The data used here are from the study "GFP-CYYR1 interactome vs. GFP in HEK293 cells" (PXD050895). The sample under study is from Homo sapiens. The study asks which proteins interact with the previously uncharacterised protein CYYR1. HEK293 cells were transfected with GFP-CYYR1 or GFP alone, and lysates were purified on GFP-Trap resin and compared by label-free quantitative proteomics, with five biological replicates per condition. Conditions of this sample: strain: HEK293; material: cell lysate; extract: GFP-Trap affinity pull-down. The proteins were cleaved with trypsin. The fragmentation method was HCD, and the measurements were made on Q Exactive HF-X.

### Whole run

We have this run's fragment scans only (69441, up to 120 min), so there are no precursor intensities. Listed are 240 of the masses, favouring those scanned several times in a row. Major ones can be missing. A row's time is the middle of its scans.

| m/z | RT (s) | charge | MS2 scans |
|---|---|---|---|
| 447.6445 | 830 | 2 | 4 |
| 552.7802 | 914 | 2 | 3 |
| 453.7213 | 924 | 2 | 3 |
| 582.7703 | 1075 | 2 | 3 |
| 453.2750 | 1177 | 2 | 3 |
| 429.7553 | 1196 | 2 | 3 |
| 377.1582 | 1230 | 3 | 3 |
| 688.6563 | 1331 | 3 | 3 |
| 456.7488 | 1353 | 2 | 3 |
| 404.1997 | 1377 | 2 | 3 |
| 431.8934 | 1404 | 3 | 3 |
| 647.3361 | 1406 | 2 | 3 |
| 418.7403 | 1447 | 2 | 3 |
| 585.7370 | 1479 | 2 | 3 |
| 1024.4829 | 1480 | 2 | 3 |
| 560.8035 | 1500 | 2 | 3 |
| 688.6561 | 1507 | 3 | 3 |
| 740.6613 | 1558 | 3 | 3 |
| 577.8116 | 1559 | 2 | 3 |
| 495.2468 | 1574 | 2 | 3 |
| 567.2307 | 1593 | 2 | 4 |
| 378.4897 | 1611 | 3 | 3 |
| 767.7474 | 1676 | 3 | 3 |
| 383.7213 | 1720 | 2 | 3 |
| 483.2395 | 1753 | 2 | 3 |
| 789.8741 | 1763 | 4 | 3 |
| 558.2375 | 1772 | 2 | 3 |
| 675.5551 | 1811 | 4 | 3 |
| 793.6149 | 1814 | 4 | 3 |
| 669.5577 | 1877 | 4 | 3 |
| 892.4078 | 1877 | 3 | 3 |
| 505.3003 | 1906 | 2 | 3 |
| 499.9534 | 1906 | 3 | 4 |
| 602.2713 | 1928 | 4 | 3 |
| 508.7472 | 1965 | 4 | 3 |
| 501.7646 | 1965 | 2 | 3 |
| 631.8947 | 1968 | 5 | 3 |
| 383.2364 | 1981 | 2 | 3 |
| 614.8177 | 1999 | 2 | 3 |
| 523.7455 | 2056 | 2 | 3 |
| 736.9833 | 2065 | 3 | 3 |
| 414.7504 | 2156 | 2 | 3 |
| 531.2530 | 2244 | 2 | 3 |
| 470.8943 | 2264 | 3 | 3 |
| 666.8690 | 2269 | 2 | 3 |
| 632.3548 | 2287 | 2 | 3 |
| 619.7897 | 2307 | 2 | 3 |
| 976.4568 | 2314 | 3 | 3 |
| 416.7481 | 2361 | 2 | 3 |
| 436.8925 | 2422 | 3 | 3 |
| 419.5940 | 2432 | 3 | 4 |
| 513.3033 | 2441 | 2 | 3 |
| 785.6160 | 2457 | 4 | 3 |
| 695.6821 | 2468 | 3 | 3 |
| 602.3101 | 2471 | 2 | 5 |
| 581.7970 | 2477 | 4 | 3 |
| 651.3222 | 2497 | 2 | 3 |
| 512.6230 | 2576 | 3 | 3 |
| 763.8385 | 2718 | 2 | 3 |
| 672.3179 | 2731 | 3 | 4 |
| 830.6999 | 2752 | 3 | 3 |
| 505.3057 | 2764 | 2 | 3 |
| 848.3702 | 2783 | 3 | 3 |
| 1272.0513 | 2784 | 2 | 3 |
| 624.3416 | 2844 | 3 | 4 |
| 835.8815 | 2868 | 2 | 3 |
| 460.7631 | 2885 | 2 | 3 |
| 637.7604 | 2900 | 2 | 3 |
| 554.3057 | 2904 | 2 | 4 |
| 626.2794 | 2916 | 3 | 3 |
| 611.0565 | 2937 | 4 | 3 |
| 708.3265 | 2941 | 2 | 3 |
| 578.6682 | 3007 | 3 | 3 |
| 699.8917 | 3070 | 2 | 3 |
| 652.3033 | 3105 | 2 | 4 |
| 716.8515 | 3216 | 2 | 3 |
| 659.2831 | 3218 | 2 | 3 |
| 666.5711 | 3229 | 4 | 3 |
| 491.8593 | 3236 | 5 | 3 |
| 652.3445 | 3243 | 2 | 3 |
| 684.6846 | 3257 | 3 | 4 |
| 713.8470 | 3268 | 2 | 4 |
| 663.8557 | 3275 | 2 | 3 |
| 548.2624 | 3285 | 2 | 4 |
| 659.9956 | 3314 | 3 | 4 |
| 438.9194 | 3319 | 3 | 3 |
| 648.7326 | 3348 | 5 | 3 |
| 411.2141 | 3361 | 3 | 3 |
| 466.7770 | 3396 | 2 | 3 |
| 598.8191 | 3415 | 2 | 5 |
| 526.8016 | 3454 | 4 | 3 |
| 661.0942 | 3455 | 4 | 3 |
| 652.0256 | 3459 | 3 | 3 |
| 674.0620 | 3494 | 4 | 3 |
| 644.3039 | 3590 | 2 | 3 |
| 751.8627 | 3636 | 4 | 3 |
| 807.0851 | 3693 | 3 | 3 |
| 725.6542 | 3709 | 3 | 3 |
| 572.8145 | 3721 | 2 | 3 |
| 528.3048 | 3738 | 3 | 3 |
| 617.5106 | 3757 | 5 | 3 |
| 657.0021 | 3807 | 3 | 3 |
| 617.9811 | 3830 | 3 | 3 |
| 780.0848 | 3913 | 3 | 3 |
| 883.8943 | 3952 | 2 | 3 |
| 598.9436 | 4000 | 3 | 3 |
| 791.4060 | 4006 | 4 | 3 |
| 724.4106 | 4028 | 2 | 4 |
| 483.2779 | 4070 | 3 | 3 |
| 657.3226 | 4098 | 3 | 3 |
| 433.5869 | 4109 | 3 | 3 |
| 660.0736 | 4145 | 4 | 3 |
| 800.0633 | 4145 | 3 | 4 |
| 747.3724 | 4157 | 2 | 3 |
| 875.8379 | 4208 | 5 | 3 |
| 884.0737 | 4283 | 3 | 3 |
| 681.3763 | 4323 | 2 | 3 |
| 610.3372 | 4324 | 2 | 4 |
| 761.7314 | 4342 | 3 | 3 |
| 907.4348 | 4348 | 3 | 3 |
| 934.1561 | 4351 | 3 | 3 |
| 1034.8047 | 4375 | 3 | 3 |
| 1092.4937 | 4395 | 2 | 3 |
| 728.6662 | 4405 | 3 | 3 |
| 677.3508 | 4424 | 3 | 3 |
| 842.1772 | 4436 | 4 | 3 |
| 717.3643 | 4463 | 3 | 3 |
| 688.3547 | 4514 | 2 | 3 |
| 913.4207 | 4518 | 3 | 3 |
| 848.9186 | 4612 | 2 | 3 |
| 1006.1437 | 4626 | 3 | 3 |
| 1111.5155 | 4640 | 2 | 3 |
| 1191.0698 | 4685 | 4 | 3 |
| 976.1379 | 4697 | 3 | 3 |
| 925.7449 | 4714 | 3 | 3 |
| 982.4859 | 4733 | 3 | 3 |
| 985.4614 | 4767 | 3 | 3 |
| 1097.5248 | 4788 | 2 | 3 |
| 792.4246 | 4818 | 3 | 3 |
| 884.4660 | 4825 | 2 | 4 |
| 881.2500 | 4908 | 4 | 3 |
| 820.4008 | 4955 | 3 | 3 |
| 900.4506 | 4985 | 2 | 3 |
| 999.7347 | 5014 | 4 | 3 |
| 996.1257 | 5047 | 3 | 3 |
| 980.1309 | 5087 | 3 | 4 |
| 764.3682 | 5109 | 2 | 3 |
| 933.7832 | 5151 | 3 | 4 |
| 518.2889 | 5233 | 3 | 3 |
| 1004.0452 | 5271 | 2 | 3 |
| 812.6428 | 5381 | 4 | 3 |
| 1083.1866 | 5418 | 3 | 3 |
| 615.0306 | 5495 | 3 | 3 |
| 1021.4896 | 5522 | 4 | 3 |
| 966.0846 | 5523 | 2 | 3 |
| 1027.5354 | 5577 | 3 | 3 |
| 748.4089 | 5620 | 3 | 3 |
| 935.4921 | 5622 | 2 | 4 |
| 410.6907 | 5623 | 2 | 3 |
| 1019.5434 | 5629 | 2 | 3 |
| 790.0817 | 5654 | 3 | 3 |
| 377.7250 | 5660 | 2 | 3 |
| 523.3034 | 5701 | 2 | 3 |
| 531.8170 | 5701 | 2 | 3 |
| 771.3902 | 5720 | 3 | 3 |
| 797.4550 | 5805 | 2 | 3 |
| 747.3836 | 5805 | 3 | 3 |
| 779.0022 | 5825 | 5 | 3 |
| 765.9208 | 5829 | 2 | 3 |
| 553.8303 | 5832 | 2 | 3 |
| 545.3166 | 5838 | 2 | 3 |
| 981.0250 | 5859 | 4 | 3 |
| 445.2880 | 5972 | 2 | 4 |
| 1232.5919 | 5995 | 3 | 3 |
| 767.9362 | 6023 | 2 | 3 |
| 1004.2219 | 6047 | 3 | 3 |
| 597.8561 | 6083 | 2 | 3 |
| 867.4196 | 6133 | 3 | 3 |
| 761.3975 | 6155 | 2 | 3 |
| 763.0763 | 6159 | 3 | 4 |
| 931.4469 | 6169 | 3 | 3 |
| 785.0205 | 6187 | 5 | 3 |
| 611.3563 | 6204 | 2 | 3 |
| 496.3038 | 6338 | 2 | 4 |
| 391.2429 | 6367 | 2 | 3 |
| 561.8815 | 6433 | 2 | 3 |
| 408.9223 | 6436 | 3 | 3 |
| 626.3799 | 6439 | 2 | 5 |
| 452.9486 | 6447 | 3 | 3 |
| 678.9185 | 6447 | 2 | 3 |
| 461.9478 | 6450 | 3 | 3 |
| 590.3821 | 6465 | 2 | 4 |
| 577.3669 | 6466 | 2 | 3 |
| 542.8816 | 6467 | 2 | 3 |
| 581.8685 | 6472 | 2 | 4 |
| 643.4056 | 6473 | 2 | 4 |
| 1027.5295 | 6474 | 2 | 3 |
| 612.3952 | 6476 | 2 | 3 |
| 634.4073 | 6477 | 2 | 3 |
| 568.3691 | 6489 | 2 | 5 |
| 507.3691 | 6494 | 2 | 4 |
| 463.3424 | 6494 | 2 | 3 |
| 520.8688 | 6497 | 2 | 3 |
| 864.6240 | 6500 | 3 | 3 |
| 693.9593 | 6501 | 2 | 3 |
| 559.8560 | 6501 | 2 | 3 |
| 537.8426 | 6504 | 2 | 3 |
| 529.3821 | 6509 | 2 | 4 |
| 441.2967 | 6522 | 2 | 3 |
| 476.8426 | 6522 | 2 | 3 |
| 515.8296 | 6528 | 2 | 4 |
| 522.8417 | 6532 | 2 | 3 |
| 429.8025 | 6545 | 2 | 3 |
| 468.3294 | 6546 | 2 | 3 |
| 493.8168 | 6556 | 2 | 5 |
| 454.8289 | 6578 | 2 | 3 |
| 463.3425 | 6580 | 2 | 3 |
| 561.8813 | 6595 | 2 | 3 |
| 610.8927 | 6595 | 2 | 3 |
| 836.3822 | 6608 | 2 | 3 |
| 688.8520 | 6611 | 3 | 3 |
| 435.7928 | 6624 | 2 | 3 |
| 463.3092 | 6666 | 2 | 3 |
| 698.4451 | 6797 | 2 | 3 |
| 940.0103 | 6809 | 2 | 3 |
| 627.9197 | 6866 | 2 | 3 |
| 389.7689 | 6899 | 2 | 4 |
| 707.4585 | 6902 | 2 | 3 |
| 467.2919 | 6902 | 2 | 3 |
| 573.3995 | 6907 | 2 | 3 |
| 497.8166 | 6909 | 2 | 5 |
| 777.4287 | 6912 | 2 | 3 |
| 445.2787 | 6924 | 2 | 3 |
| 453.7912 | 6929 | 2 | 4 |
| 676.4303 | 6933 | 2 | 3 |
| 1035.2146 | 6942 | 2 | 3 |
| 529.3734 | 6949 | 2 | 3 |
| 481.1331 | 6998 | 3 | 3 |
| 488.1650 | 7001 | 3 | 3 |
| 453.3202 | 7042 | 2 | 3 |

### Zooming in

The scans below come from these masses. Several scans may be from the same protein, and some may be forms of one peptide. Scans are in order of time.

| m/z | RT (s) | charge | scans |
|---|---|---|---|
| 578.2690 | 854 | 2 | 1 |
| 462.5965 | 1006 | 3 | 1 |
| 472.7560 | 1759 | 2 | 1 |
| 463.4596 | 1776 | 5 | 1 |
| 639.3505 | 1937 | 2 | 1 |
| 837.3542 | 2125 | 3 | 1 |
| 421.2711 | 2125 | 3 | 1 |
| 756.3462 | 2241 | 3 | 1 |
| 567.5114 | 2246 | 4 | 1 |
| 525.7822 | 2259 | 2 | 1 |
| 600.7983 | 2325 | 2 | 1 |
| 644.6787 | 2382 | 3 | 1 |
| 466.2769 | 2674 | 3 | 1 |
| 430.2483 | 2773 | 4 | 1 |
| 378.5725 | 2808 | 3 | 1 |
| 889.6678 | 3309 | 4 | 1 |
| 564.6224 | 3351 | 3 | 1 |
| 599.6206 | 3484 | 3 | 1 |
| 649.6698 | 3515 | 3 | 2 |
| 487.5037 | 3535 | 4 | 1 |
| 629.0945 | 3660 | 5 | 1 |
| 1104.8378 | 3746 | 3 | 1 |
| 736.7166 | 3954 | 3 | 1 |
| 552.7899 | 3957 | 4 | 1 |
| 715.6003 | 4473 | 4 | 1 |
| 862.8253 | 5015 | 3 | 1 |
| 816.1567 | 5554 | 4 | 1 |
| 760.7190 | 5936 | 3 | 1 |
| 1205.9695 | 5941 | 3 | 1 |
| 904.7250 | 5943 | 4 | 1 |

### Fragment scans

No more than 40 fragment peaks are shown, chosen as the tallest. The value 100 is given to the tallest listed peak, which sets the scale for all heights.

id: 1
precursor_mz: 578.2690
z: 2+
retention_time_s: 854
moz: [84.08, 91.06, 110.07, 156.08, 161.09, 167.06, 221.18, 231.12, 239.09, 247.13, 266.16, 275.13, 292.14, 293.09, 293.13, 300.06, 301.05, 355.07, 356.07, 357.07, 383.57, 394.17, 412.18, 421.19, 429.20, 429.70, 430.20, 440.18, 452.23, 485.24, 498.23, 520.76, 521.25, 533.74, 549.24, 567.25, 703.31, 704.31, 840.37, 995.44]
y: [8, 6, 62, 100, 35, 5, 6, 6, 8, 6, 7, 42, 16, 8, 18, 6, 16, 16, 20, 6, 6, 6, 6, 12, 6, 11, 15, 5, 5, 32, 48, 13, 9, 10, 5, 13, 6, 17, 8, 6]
Matches: no confident match

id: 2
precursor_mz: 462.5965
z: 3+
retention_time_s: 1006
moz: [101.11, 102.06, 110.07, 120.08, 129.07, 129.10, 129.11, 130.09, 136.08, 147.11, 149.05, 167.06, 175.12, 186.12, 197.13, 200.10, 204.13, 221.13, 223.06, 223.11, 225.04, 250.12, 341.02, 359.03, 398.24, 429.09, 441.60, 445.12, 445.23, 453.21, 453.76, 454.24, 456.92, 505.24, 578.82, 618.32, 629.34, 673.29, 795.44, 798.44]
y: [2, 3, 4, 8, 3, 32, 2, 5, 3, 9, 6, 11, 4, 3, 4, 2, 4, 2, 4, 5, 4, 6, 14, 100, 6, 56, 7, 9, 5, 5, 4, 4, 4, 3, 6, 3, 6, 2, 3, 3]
Matches:
* KTSATVGPKAPSGGK [good]
Fragment matches: 129.10 [y1-H2O], 147.11 [y1], 629.34 [y14²⁺], 578.82 [y13²⁺], 130.09 [y1-NH3], 204.13 [y2], 456.92 [precursor-NH3³⁺], 186.12 [y2-H2O], 798.44 [y9], 101.11 [a1]

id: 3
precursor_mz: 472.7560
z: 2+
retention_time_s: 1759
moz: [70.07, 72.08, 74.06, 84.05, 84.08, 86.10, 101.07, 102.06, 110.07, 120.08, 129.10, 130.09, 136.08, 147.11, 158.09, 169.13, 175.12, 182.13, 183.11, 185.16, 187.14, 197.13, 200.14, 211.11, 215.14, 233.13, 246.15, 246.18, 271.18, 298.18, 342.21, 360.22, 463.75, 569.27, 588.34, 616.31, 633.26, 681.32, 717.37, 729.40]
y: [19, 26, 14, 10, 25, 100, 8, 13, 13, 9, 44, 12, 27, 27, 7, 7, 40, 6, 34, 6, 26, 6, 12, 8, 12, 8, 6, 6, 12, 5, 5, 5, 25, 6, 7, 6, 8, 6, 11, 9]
Matches:
* QVEDLNVK [firm]
Fragment matches: 86.10 [immonium L/I], 129.10 [y1-H2O], 147.11 [y1], 72.08 [immonium V], 84.08 [immonium K-NH3], 463.75 [precursor-H2O²⁺], 102.06 [immonium E], 130.09 [y1-NH3], 200.14 [a2], 717.37 [y6], 84.05 [immonium E-H2O], 211.11 [b2-NH3], 101.07 [a1], 588.34 [y5], 681.32 [b6-H2O], 246.18 [y2], 360.22 [y3], 342.21 [y3-H2O]

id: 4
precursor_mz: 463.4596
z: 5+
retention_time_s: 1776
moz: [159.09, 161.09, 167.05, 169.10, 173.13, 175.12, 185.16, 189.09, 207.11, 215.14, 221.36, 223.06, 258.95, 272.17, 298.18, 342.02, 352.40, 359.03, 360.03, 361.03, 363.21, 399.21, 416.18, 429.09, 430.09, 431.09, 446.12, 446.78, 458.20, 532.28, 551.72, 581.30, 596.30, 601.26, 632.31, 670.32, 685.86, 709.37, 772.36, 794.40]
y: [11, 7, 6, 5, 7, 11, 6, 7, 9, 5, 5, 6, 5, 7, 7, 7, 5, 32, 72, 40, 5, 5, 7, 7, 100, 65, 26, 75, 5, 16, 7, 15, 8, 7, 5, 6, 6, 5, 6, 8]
Matches:
* ASQEPSPKPGTEVIPAAPRKPR [tentative]
Fragment matches: 446.78 [y8²⁺], 175.12 [y1], 298.18 [y8³⁺], 272.17 [y2], 416.18 [b4]

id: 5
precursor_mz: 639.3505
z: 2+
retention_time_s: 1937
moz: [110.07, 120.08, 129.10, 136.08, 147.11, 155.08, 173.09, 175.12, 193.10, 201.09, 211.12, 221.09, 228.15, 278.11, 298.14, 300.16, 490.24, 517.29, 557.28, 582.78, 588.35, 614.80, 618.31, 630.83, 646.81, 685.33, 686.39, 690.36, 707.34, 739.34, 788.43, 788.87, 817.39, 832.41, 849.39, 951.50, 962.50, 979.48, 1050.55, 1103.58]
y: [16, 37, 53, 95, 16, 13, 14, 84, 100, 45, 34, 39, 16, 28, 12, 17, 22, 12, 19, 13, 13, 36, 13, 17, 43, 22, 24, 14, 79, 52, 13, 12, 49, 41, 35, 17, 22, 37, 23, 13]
Matches:
* ARVYAEVNSLR [firm]
Fragment matches: 136.08 [immonium Y], 175.12 [y1], 211.12 [b2-NH3], 1050.55 [y9], 951.50 [y8], 630.83 [precursor-NH3²⁺], 300.16 [int AEV], 228.15 [b2], 690.36 [b6], 788.43 [y7], 1103.58 [b10], 588.35 [y5]

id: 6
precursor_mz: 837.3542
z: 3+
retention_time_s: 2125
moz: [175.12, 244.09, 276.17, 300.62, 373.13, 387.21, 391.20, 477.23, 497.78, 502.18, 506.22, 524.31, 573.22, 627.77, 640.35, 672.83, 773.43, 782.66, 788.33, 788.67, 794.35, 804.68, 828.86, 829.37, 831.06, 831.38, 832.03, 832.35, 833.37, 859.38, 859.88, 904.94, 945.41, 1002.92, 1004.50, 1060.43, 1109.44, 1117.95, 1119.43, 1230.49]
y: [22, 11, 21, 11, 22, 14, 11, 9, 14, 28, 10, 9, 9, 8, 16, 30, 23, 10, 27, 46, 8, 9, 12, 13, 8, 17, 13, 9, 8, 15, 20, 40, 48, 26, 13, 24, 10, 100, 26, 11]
Matches:
* FKDDDGDEEDENGVGDAELRER [good]
Fragment matches: 1117.95 [y20²⁺], 945.41 [y17²⁺], 788.67 [y21³⁺ isotope], 672.83 [y12²⁺], 788.33 [y21³⁺], 1002.92 [y18²⁺], 1060.43 [y19²⁺], 773.43 [y6], 175.12 [y1], 373.13 [int GDAE], 276.17 [b2], 859.88 [y15²⁺ isotope], 859.38 [y15²⁺], 387.21 [y6²⁺], 391.20 [b3], 244.09 [int EN], 1109.44 [y20-NH3²⁺], 506.22 [b4]

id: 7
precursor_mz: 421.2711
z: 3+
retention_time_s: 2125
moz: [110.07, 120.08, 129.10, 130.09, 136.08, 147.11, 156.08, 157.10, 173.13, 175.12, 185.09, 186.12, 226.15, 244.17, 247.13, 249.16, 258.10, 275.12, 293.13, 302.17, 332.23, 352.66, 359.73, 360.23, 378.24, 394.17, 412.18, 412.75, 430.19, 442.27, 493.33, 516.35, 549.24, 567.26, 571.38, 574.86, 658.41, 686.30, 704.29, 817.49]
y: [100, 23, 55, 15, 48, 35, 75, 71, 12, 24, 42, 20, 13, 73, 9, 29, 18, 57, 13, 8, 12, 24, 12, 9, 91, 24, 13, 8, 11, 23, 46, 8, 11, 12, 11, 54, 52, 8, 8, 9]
Matches:
* LYLRSIAIGKK [firm]
Fragment matches: 129.10 [y1-H2O], 574.86 [y10²⁺], 136.08 [immonium Y], 493.33 [y9²⁺], 147.11 [y1], 249.16 [a2], 130.09 [y1-NH3], 332.23 [y3], 817.49 [b7], 516.35 [y5]

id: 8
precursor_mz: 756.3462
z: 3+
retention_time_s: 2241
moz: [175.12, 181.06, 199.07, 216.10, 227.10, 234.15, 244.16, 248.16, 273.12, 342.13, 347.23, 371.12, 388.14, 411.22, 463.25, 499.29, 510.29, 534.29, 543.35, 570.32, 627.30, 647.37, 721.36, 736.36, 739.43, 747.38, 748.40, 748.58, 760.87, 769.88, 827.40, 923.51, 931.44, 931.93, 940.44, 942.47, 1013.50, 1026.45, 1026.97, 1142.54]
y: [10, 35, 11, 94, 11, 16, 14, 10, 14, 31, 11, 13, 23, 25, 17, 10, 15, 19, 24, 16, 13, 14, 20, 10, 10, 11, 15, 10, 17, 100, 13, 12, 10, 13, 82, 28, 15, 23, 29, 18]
Matches:
* SQGDPEDPHDEHYLLATQSK [firm]
Fragment matches: 769.88 [y13²⁺], 216.10 [b2], 940.44 [y16²⁺], 342.13 [int DPE], 388.14 [b4], 721.36 [y12²⁺], 534.29 [y5], 463.25 [y4], 760.87 [y13-H2O²⁺], 234.15 [y2], 273.12 [b3], 647.37 [y6], 931.93 [y16-NH3²⁺], 827.40 [y14²⁺], 371.12 [b4-NH3], 923.51 [y8], 227.10 [int PE], 199.07 [b2-NH3], 931.44 [y16-H2O²⁺]

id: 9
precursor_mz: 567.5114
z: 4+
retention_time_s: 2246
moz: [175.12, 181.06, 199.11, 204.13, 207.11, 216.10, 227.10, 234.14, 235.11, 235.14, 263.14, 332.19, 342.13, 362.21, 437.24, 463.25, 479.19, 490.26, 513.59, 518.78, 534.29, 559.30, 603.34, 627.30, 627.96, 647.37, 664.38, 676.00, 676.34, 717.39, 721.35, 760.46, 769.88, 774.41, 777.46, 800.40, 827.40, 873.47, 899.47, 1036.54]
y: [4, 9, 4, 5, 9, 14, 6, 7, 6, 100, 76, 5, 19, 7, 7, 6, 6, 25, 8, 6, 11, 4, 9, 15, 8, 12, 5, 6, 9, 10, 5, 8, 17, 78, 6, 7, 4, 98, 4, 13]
The same neutral mass as scan 8, at another charge and at about the same time. Recurring here: that scan's b2, y2, y4, y5, y6, y12²⁺, y13²⁺ and y14²⁺.
Matches:
* SQGDPEDPHDEHYLLATQSK [firm]
Fragment matches: 769.88 [y13²⁺], 627.30 [y16³⁺], 216.10 [b2], 647.37 [y6], 534.29 [y5], 760.46 [y7], 513.59 [y13³⁺], 362.21 [y3], 234.14 [y2], 463.25 [y4], 721.35 [y12²⁺], 827.40 [y14²⁺]
Probable co-eluting peptide: VYVGNLGTGAGK, 2+, precursor 568.31. Ions: 204.13 [y2], 263.14 [b2], 332.19 [y4], 490.26 [y6], 603.34 [y7], 717.39 [y8], 774.41 [y9], 873.47 [y10], 1036.54 [y11]

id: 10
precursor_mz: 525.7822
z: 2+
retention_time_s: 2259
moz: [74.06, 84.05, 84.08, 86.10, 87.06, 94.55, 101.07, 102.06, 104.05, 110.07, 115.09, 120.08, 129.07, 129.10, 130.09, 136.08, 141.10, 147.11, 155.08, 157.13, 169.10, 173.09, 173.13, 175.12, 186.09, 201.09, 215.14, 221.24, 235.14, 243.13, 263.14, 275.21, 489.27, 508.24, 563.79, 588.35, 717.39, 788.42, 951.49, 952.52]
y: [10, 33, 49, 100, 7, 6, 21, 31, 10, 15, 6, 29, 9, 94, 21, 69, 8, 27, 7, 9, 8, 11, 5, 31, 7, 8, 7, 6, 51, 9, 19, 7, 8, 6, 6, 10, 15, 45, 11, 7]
Relative to scan 5, the neutral mass is about 227.14 Da lighter. Recurring here: scan 5's y1, y5, y7 and y8.
Matches:
* VYAEVNSLR [firm]
Fragment matches: 86.10 [immonium L/I], 136.08 [immonium Y], 235.14 [a2], 788.42 [y7], 84.05 [immonium E-H2O], 102.06 [immonium E], 175.12 [y1], 263.14 [b2], 717.39 [y6], 173.09 [int AE-CO], 951.49 [y8], 588.35 [y5], 201.09 [int AE], 489.27 [y4], 87.06 [immonium N]

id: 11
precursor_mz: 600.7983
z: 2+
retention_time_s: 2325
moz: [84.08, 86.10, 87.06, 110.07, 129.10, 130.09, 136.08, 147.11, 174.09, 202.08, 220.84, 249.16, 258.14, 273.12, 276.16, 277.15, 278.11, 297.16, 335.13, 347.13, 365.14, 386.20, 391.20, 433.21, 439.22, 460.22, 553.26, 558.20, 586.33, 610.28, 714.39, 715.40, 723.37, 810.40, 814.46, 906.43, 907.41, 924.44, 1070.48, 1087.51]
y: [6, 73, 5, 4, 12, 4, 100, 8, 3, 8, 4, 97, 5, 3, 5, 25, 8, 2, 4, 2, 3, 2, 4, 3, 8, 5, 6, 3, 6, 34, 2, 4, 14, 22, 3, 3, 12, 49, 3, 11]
Matches:
* LYNSIGNYEK [firm]
Fragment matches: 136.08 [immonium Y], 249.16 [a2], 86.10 [immonium L/I], 924.44 [y8], 610.28 [y5], 277.15 [b2], 810.40 [y7], 723.37 [y6], 129.10 [y1-H2O], 1087.51 [y9], 439.22 [y3], 278.11 [int YN], 147.11 [y1], 202.08 [int NS], 553.26 [y4], 84.08 [immonium K-NH3], 87.06 [immonium N], 276.16 [y2], 258.14 [y2-H2O], 460.22 [b4-H2O], 391.20 [b3], 130.09 [y1-NH3], 335.13 [int GNY], 906.43 [y8-H2O], 1070.48 [y9-NH3], 365.14 [int YNS], 174.09 [int NS-CO], 347.13 [int YNS-H2O]

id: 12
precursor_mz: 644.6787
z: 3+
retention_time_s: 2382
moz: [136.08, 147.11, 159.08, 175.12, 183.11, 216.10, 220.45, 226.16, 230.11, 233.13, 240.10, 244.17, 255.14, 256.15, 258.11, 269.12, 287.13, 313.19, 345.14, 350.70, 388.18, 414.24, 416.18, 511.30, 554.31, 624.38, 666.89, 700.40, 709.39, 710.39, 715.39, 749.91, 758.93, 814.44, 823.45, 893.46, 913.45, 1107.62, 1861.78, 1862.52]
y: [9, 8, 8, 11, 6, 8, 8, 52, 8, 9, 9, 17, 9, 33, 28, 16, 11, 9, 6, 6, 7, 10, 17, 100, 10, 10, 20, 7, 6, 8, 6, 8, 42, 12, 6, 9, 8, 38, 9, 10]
Matches:
* ASQEPSPKPGTEVIPAAPR [firm]
Fragment matches: 511.30 [y5], 226.16 [int PK], 758.93 [y15²⁺], 1107.62 [y11], 256.15 [y5²⁺], 258.11 [int QE], 666.89 [y13²⁺], 416.18 [b4], 269.12 [b3-H2O], 814.44 [y16-H2O²⁺], 175.12 [y1], 287.13 [b3], 624.38 [y6], 414.24 [y4], 554.31 [y11²⁺], 255.14 [y2-NH3], 313.19 [int SPK], 240.10 [int QE-H2O], 710.39 [y14²⁺], 159.08 [b2], 216.10 [int SQ], 749.91 [y15-H2O²⁺], 230.11 [int QE-CO], 388.18 [a4], 345.14 [int SQE], 823.45 [y16²⁺]

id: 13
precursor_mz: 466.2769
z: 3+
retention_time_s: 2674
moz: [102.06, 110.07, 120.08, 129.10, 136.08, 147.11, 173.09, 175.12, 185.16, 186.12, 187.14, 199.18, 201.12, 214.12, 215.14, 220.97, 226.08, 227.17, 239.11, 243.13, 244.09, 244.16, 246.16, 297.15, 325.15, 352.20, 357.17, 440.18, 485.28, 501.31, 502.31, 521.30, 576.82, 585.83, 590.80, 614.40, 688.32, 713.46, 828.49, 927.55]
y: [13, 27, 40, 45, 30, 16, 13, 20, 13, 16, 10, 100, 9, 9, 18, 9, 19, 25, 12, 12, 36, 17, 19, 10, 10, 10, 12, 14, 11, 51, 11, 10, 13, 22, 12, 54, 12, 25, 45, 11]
Matches:
* IIENVDVITRPK [firm]
Fragment matches: 199.18 [a2], 614.40 [y5], 501.31 [y4], 828.49 [y7], 129.10 [y1-H2O], 244.09 [int EN], 713.46 [y6], 227.17 [b2], 585.83 [y10²⁺], 226.08 [int EN-H2O], 215.14 [int IT], 244.16 [y2], 147.11 [y1], 186.12 [int NV-CO], 102.06 [immonium E], 576.82 [y10-H2O²⁺], 243.13 [int IE], 357.17 [int IEN], 927.55 [y8], 521.30 [y9²⁺], 187.14 [int IT-CO], 214.12 [int NV]

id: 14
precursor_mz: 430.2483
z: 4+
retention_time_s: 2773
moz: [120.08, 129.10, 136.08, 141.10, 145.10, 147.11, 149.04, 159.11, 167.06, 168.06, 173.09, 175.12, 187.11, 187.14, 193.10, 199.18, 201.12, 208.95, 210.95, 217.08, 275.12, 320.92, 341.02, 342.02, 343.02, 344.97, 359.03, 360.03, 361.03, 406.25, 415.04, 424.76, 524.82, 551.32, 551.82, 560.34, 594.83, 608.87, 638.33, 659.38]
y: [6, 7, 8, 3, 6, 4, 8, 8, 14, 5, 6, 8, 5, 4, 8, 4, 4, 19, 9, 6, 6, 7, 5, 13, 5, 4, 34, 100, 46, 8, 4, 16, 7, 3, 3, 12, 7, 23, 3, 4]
Matches:
* ATDTLPASIPHVIARR [good]
Fragment matches: 608.87 [y11²⁺], 424.76 [y7²⁺], 560.34 [y10²⁺], 175.12 [y1], 406.25 [y11³⁺], 524.82 [y9²⁺], 145.10 [a2], 173.09 [b2]

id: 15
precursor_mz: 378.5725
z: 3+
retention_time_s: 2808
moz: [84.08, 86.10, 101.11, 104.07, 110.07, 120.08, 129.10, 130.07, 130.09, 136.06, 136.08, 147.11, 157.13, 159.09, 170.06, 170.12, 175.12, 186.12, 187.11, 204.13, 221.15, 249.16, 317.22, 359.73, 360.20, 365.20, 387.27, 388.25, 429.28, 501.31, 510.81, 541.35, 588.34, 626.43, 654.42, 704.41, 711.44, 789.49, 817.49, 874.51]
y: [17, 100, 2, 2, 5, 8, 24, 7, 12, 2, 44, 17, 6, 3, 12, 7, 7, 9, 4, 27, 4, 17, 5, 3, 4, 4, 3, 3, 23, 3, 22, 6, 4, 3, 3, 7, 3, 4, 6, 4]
Relative to scan 7, this peptide measures about 128.10 Da lighter. Recurring here: that scan's b7 and y1. Moved by the same mass, divided by the ion's charge: that scan's y3 to 204.13 (y2 here), y5 to 388.25 (y4 here), y9²⁺ to 429.28 (y8²⁺ here), y10²⁺ to 510.81 (y9²⁺ here).
Matches:
* LYLRSIAIGK [firm]
Fragment matches: 86.10 [immonium L/I], 136.08 [immonium Y], 204.13 [y2], 129.10 [y1-H2O], 429.28 [y8²⁺], 510.81 [y9²⁺], 249.16 [a2], 147.11 [y1], 84.08 [immonium K-NH3], 130.09 [y1-NH3], 186.12 [y2-H2O], 817.49 [b7], 317.22 [y3], 187.11 [y2-NH3], 388.25 [y4], 101.11 [immonium K]

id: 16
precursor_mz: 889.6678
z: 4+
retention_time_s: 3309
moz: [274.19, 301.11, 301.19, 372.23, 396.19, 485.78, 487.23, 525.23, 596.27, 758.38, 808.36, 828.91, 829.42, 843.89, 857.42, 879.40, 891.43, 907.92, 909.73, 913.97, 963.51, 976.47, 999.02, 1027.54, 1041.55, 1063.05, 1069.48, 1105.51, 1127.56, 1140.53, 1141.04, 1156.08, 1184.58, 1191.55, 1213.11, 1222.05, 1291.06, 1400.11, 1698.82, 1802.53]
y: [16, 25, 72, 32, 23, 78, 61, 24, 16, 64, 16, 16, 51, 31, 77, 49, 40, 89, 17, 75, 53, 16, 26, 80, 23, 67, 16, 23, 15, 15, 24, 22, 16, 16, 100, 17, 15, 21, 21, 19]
Matches:
* SRQDPGTDRTEDSGLAAGPPEAAGENFAPCSVAPGK [good]
Fragment matches: 907.92 [b18²⁺], 301.19 [y3], 758.38 [y8], 487.23 [b4], 829.42 [y9], 879.40 [b17²⁺], 372.23 [y4], 843.89 [b16²⁺], 301.11 [int GEN], 1141.04 [b23²⁺ isotope], 909.73 [b27³⁺], 976.47 [y10], 1069.48 [b21²⁺], 808.36 [b15²⁺], 1140.53 [b23²⁺]

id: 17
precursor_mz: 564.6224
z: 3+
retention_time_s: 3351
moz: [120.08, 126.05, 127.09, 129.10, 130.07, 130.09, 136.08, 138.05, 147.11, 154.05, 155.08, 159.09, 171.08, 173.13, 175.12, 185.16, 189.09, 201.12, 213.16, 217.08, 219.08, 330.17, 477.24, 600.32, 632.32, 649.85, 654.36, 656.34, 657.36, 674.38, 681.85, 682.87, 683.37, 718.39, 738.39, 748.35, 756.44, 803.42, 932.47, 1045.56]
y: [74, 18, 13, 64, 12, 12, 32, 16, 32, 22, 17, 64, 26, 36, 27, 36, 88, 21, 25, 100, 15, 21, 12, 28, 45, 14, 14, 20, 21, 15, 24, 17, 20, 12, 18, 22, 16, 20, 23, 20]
Matches:
* SELVAM(+15.99)LEEEELRK [firm]
Fragment matches: 217.08 [b2], 189.09 [a2], 129.10 [y1-H2O], 632.32 [y10²⁺], 147.11 [y1], 600.32 [y10-CH4SO²⁺], 681.85 [y11²⁺], 932.47 [y7], 330.17 [b3], 803.42 [y6], 1045.56 [y8], 738.39 [y12²⁺], 674.38 [y5], 649.85 [y11-CH4SO²⁺], 130.09 [y1-NH3]

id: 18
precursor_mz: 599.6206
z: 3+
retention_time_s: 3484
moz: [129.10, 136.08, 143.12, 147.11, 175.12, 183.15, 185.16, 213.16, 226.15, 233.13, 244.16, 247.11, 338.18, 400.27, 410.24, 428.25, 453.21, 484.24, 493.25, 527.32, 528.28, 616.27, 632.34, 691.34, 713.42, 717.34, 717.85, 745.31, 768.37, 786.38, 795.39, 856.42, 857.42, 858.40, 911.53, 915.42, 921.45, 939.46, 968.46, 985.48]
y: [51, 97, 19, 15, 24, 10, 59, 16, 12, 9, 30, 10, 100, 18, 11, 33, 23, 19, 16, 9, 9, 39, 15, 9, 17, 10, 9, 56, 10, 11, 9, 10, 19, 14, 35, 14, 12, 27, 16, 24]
Matches:
* KLFGEGYSGLEYDYR [firm]
Fragment matches: 338.18 [y2], 136.08 [immonium Y], 745.31 [y5], 616.27 [y4], 939.46 [b9], 175.12 [y1], 453.21 [y3], 632.34 [b6], 858.40 [y6], 915.42 [y7], 921.45 [b9-H2O], 795.39 [b7]

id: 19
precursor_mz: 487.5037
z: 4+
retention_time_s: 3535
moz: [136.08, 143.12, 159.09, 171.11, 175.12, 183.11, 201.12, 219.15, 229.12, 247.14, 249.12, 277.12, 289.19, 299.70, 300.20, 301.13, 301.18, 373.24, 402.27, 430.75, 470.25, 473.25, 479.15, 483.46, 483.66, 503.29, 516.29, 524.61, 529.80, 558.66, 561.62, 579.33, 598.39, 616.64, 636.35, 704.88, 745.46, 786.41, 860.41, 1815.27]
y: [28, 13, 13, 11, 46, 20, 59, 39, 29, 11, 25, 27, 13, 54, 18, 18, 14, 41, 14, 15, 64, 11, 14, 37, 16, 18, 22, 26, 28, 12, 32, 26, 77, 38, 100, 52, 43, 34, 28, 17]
Matches:
* VFEYHNVLSNWNRLR [firm]
Fragment matches: 636.35 [y10²⁺], 470.25 [y11³⁺], 201.12 [int LS], 704.88 [y11²⁺], 175.12 [y1], 219.15 [a2], 616.64 [y14³⁺], 786.41 [y12²⁺], 136.08 [immonium Y], 529.80 [y8²⁺], 277.12 [int FE], 579.33 [y9²⁺], 524.61 [y12³⁺], 249.12 [int FE-CO], 183.11 [int LS-H2O], 301.13 [int YH], 159.09 [immonium W], 247.14 [b2], 473.25 [y7²⁺]
Probable co-eluting peptide: EVFPVLAAK, 2+, precursor 487.29. Ions: 229.12 [b2], 289.19 [y3], 402.27 [y4], 598.39 [y6], 745.46 [y7]

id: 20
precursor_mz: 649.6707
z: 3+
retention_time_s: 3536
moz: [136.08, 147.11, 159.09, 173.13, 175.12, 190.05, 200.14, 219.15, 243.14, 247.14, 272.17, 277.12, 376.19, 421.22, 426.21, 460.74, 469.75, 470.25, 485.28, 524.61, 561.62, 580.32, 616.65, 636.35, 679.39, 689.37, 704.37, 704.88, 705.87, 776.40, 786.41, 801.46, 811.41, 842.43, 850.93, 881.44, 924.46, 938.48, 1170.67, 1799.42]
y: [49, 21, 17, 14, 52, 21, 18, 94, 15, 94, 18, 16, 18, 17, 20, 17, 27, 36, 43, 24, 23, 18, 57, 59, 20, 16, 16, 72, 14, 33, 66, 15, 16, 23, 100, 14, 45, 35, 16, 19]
Same neutral mass as scan 19, in a different charge state and at about the same time. The peaks in common include scan 19's b2, y1, y10²⁺, y11²⁺, y12²⁺, y12³⁺ and y14³⁺.
Matches:
* VFEYHNVLSNWNRLR [good]
Fragment matches: 850.93 [y13²⁺], 247.14 [b2], 219.15 [a2], 704.88 [y11²⁺], 786.41 [y12²⁺], 636.35 [y10²⁺], 616.65 [y14³⁺], 175.12 [y1], 136.08 [immonium Y], 924.46 [y14²⁺], 524.61 [y12³⁺], 842.43 [y13-NH3²⁺], 376.19 [b3], 159.09 [immonium W], 421.22 [y6-NH3²⁺], 277.12 [int FE]

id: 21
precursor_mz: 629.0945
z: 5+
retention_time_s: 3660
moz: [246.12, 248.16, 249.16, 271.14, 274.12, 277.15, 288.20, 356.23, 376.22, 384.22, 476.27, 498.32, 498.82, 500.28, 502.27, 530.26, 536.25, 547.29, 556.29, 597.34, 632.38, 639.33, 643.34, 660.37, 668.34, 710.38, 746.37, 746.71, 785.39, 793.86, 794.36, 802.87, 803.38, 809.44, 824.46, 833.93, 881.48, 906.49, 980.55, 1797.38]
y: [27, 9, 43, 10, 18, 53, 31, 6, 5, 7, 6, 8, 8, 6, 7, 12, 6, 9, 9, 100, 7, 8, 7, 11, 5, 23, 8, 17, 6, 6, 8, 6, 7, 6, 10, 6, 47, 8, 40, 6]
Matches:
* SREYWDYEAHVPSWGNQDDYQLVRK [tentative]
Fragment matches: 536.25 [b4], 668.34 [y11²⁺]
Probable co-eluting peptide: IYVGNLPPDIR, 2+, precursor 628.85. Ions: 277.15 [b2], 288.20 [y2], 376.22 [b3], 500.28 [y4], 547.29 [b5], 597.34 [y5], 660.37 [b6], 824.46 [y7], 881.48 [y8], 980.55 [y9]

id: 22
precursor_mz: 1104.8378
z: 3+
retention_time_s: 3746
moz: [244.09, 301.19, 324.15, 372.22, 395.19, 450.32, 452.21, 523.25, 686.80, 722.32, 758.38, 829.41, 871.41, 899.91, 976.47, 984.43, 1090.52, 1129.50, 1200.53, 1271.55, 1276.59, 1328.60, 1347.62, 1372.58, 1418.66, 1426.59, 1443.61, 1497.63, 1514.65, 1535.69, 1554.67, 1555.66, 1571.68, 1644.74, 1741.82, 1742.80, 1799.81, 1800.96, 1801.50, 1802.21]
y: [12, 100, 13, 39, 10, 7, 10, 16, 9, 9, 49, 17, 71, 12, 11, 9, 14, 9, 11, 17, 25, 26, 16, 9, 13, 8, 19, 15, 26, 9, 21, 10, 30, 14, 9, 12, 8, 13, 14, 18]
Relative to scan 16, this peptide measures about 243.15 Da lighter. Shared peaks include that scan's y3, y4, y8, y9 and y10. Shifted by that mass, divided by the ion's charge: scan 16's b15²⁺ to 686.80 (b13²⁺ here), b16²⁺ to 722.32 (b14²⁺ here).
Matches:
* QDPGTDRTEDSGLAAGPPEAAGENFAPCSVAPGK [good]
Fragment matches: 301.19 [y3], 871.41 [y18²⁺], 758.38 [y8], 372.22 [y4], 1571.68 [b16], 1514.65 [b15], 1276.59 [y13], 1554.67 [b16-NH3], 1443.61 [b14], 829.41 [y9], 523.25 [int PPEAAG], 1347.62 [y14], 1497.63 [b15-NH3], 1090.52 [y11], 1644.74 [y17], 1418.66 [y15], 324.15 [int PPE], 899.91 [y19²⁺], 244.09 [b2], 976.47 [y10], 1741.82 [y18], 722.32 [b14²⁺], 686.80 [b13²⁺], 1372.58 [b13], 1426.59 [b14-NH3]

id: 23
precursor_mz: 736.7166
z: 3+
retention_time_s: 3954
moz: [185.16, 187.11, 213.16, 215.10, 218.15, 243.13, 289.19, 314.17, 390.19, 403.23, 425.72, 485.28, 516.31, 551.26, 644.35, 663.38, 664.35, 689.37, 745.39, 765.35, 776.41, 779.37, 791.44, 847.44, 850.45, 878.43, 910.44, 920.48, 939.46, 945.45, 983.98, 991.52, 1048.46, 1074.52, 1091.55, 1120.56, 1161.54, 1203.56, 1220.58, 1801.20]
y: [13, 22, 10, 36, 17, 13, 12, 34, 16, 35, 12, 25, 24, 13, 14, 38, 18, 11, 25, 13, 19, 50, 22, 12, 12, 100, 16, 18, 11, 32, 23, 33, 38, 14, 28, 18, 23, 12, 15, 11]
Matches:
* KLFGEGYSGLEYDYRGLIK [tentative]
Fragment matches: 983.98 [y17²⁺], 910.44 [y16²⁺], 939.46 [b9]
Probable co-eluting peptide: LGEHNIDVLEGNEQFINAAK, 3+, precursor 737.71. Ions: 218.15 [y2], 289.19 [y3], 403.23 [y4], 516.31 [y5], 551.26 [b5], 663.38 [y6], 664.35 [b6], 779.37 [b7], 791.44 [y7], 878.43 [b8], 920.48 [y8], 991.52 [b9], 1091.55 [y10], 1120.56 [b10]

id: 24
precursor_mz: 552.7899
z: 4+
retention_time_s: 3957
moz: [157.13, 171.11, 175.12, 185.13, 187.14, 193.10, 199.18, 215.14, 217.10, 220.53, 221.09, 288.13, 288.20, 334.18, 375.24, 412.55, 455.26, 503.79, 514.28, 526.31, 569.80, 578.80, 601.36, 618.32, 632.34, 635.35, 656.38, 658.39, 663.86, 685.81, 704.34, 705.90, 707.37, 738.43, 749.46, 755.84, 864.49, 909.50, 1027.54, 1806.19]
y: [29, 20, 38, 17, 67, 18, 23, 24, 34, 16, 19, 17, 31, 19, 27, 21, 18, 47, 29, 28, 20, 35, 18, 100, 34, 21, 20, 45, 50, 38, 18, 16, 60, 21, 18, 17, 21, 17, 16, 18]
Compared with scan 18, this peptide measures about 411.29 Da heavier. The peaks in common include scan 18's b6. Moved by the same mass: that scan's y2 to 749.46 (y6 here), y3 to 864.49 (y7 here).
Matches:
* KLFGEGYSGLEYDYRGLIK [firm]
Fragment matches: 187.14 [y3²⁺], 707.37 [y12²⁺], 663.86 [y11²⁺], 578.80 [y9²⁺], 632.34 [b6], 514.28 [y8²⁺], 375.24 [y6²⁺], 864.49 [y7], 635.35 [y10²⁺], 569.80 [y9-H2O²⁺], 749.46 [y6]

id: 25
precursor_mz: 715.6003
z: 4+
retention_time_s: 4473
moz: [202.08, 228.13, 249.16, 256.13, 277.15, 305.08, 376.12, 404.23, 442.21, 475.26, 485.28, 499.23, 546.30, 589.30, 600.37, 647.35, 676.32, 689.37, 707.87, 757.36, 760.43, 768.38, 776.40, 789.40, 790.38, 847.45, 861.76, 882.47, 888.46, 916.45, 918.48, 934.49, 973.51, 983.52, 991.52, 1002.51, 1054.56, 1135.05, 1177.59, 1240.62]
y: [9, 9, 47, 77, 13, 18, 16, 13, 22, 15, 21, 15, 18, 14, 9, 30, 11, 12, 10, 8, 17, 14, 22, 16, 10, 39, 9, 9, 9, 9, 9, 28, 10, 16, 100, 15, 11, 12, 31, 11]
Matches:
* LYNSIGNYEKVFEYHNVLSNWNR [good]
Fragment matches: 249.16 [a2], 789.40 [y6], 1002.51 [y8], 277.15 [b2], 1135.05 [y18²⁺], 676.32 [y5], 888.46 [y7], 861.76 [y21³⁺]

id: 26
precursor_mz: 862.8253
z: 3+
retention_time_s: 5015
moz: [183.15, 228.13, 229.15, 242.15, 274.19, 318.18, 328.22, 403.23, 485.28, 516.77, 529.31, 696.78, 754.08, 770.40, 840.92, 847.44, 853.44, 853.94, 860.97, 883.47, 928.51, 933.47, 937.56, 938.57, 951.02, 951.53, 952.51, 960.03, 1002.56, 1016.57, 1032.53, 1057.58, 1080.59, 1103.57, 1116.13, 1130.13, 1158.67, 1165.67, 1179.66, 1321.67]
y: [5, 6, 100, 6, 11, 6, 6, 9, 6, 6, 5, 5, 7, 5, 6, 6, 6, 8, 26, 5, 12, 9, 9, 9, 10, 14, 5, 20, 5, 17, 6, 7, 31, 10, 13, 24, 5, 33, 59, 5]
Matches:
* LLREEEYVAPPRGPLPTLQVVPL [good]
Fragment matches: 229.15 [y2], 1179.66 [b21²⁺], 1080.59 [b19²⁺], 860.97 [b15²⁺], 1130.13 [b20²⁺], 960.03 [b17²⁺], 1016.57 [b18²⁺], 951.53 [b17-H2O²⁺ isotope], 951.02 [b17-H2O²⁺], 1103.57 [b9], 933.47 [b7], 328.22 [y3], 516.77 [b8²⁺], 242.15 [int LQ], 228.13 [int QV], 1032.53 [b8], 770.40 [b6]

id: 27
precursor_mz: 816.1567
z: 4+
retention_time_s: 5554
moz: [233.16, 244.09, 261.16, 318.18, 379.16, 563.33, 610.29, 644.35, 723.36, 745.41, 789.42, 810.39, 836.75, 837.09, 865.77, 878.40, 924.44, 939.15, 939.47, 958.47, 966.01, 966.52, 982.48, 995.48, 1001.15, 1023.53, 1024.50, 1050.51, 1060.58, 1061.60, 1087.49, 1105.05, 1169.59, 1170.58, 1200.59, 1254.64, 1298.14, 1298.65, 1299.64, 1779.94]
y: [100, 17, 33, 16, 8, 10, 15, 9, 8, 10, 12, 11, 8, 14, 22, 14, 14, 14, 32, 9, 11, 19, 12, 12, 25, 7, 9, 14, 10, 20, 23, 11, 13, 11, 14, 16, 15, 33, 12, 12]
Compared with scan 11, the neutral mass is about 2061.02 Da heavier. Recurring here: that scan's y5, y6, y7 and y9.
Matches:
* LFGEGYSGLEYDYRGLIKLYNSIGNYEK [firm]
Fragment matches: 233.16 [a2], 261.16 [b2], 1001.15 [y26³⁺], 1087.49 [y9], 865.77 [y22³⁺], 966.52 [y16²⁺ isotope], 244.09 [int GEG], 318.18 [b3], 1254.64 [y21²⁺], 610.29 [y5], 1298.14 [y22²⁺], 1200.59 [y10], 924.44 [b9], 939.15 [y24³⁺], 1169.59 [b20²⁺], 810.39 [y7], 966.01 [y16²⁺], 1105.05 [y18²⁺], 644.35 [y16³⁺], 958.47 [b17-H2O²⁺], 723.36 [y6], 836.75 [y21³⁺], 1023.53 [y17²⁺]

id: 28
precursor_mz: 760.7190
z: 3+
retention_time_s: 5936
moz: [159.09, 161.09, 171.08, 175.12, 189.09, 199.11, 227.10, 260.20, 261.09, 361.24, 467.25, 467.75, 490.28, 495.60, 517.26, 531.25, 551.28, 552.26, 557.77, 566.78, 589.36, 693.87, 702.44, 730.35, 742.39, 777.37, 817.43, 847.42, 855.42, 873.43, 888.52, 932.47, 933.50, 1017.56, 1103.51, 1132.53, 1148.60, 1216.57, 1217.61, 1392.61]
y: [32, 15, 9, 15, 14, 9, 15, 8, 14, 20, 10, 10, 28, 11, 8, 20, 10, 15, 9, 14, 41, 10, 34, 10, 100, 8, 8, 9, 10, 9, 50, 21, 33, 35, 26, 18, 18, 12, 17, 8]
Matches:
* TSATKGTGLDEAMEWLVETLK [firm]
Fragment matches: 888.52 [y7], 589.36 [y5], 1017.56 [y8], 702.44 [y6], 159.09 [immonium W], 490.28 [y4], 932.47 [b10], 361.24 [y3], 531.25 [b11²⁺], 1132.53 [b12], 1148.60 [y9], 161.09 [a2], 189.09 [b2], 261.09 [int ME], 566.78 [b12²⁺], 557.77 [b12-H2O²⁺], 171.08 [b2-H2O], 817.43 [b9], 260.20 [y2]

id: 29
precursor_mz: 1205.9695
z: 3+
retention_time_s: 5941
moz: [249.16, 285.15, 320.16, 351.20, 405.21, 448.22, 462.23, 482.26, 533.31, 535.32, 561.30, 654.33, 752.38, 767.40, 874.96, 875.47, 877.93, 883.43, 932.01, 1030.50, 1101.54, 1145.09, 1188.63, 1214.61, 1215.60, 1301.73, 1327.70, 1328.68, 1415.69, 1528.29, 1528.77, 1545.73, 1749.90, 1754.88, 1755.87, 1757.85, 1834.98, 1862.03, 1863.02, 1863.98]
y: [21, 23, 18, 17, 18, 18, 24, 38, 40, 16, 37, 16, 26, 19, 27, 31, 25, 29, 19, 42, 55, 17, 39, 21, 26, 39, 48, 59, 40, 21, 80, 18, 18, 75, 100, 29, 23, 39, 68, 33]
Matches:
* YLQGVPEGVRDLPPGVALPLESNLAFMNGVSFTK [good]
Fragment matches: 1755.87 [y16 isotope], 1754.88 [y16], 1328.68 [y12], 1101.54 [y10], 1327.70 [b12], 1030.50 [y9], 533.31 [a5], 1415.69 [y13], 1862.03 [b18], 482.26 [y4], 561.30 [b5], 883.43 [y8], 874.96 [b17²⁺], 1215.60 [b11 isotope], 752.38 [y7], 877.93 [y16²⁺], 462.23 [b4], 285.15 [int QGV], 1528.29 [y29²⁺], 249.16 [a2], 1214.61 [b11], 405.21 [b3], 1145.09 [y22²⁺], 351.20 [int PPGV]

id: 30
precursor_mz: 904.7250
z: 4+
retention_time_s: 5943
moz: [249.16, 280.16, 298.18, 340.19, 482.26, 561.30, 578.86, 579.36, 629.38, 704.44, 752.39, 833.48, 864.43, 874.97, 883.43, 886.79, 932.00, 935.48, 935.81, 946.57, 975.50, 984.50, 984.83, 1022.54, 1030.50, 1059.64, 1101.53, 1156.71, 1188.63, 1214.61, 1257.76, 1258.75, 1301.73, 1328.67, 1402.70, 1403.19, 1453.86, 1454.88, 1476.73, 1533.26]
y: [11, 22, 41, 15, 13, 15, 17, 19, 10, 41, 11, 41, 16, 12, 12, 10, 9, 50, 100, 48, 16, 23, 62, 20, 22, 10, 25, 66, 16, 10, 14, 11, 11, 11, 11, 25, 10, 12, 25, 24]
Same neutral mass as scan 29, at another charge and at about the same time. Shared peaks include that scan's b11, b17²⁺, y4, y7, y8, y9, y10 and y12.
Matches:
* YLQGVPEGVRDLPPGVALPLESNLAFMNGVSFTK [good]
Fragment matches: 1101.53 [y10], 1030.50 [y9], 561.30 [b5], 482.26 [y4], 874.97 [b17²⁺], 883.43 [y8], 249.16 [a2], 752.39 [y7], 1328.67 [y12], 1214.61 [b11]

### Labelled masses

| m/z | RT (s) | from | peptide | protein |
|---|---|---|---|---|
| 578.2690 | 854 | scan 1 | unassigned | - |
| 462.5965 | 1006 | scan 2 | KTSATVGPKAPSGGK | H2AX |
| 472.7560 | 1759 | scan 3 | QVEDLNVK | HMMR |
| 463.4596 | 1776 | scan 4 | ASQEPSPKPGTEVIPAAPRKPR (uncertain) | FLYWCH2, if the peptide is right |
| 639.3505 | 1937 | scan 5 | ARVYAEVNSLR | CSNK2A2 |
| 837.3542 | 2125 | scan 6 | FKDDDGDEEDENGVGDAELRER | ZCCHC8 |
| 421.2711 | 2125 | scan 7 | LYLRSIAIGKK | APPBP2 |
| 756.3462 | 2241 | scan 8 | SQGDPEDPHDEHYLLATQSK | ACTR8 |
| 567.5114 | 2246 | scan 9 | SQGDPEDPHDEHYLLATQSK | ACTR8 |
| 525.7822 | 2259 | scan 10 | VYAEVNSLR | CSNK2A2 |
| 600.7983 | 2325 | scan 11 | LYNSIGNYEK | APPBP2 |
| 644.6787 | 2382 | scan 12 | ASQEPSPKPGTEVIPAAPR | FLYWCH2 |
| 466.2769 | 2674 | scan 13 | IIENVDVITRPK | ACTR8 |
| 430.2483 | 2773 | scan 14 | ATDTLPASIPHVIARR | ACTR8 |
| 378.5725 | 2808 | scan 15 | LYLRSIAIGK | APPBP2 |
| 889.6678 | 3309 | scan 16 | SRQDPGTDRTEDSGLAAGPPEAAGENFAPCSVAPGK | FLYWCH2 |
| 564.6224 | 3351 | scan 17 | SELVAM(+15.99)LEEEELRK | ARL1 |
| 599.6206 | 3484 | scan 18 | KLFGEGYSGLEYDYR | APPBP2 |
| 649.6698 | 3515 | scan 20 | VFEYHNVLSNWNRLR | APPBP2 |
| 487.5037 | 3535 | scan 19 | VFEYHNVLSNWNRLR | APPBP2 |
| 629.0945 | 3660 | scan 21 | SREYWDYEAHVPSWGNQDDYQLVRK (uncertain) | CSNK2A2, if the peptide is right |
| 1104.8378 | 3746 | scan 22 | QDPGTDRTEDSGLAAGPPEAAGENFAPCSVAPGK | FLYWCH2 |
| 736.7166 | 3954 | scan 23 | KLFGEGYSGLEYDYRGLIK (uncertain) | APPBP2, if the peptide is right |
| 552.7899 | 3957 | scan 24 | KLFGEGYSGLEYDYRGLIK | APPBP2 |
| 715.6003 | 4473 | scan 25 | LYNSIGNYEKVFEYHNVLSNWNR | APPBP2 |
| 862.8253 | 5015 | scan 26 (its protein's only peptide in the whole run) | LLREEEYVAPPRGPLPTLQVVPL | TRAF3IP2 (rests on one peptide) |
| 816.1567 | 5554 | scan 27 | LFGEGYSGLEYDYRGLIKLYNSIGNYEK | APPBP2 |
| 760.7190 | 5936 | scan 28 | TSATKGTGLDEAMEWLVETLK | ARL1 |
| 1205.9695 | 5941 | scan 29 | YLQGVPEGVRDLPPGVALPLESNLAFMNGVSFTK | IBA57 |
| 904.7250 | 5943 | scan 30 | YLQGVPEGVRDLPPGVALPLESNLAFMNGVSFTK | IBA57 |

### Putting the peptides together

- Scans 5 and 10: 2 peptides of Casein kinase II subunit alpha' (CSNK2A2, P19784). These scans cover residues 10-20 of its 350 residues. Scan 21 may belong here too.
- Scans 7, 11, 15, 18, 19, 20, 24, 25 and 27: 8 peptides of Amyloid protein-binding protein 2 (APPBP2, Q92624). These scans cover residues 494-547 of its 585 residues. Scan 23 may belong here too.
- Scans 8, 9, 13 and 14: 3 peptides of Actin-related protein 8 (ACTR8, Q9H981). These scans cover residues 63-78, 412-431 and 566-577 of its 624 residues.
- Scans 12, 16 and 22: 3 peptides of FLYWCH family member 2 (FLYWCH2, Q96CP2). These scans cover residues 16-34 and 103-138 of its 140 residues. Scan 4 may belong here too.
- Scans 17 and 28: 2 peptides of ADP-ribosylation factor-like protein 1 (ARL1, P40616). These scans cover residues 105-118 and 158-178 of its 181 residues.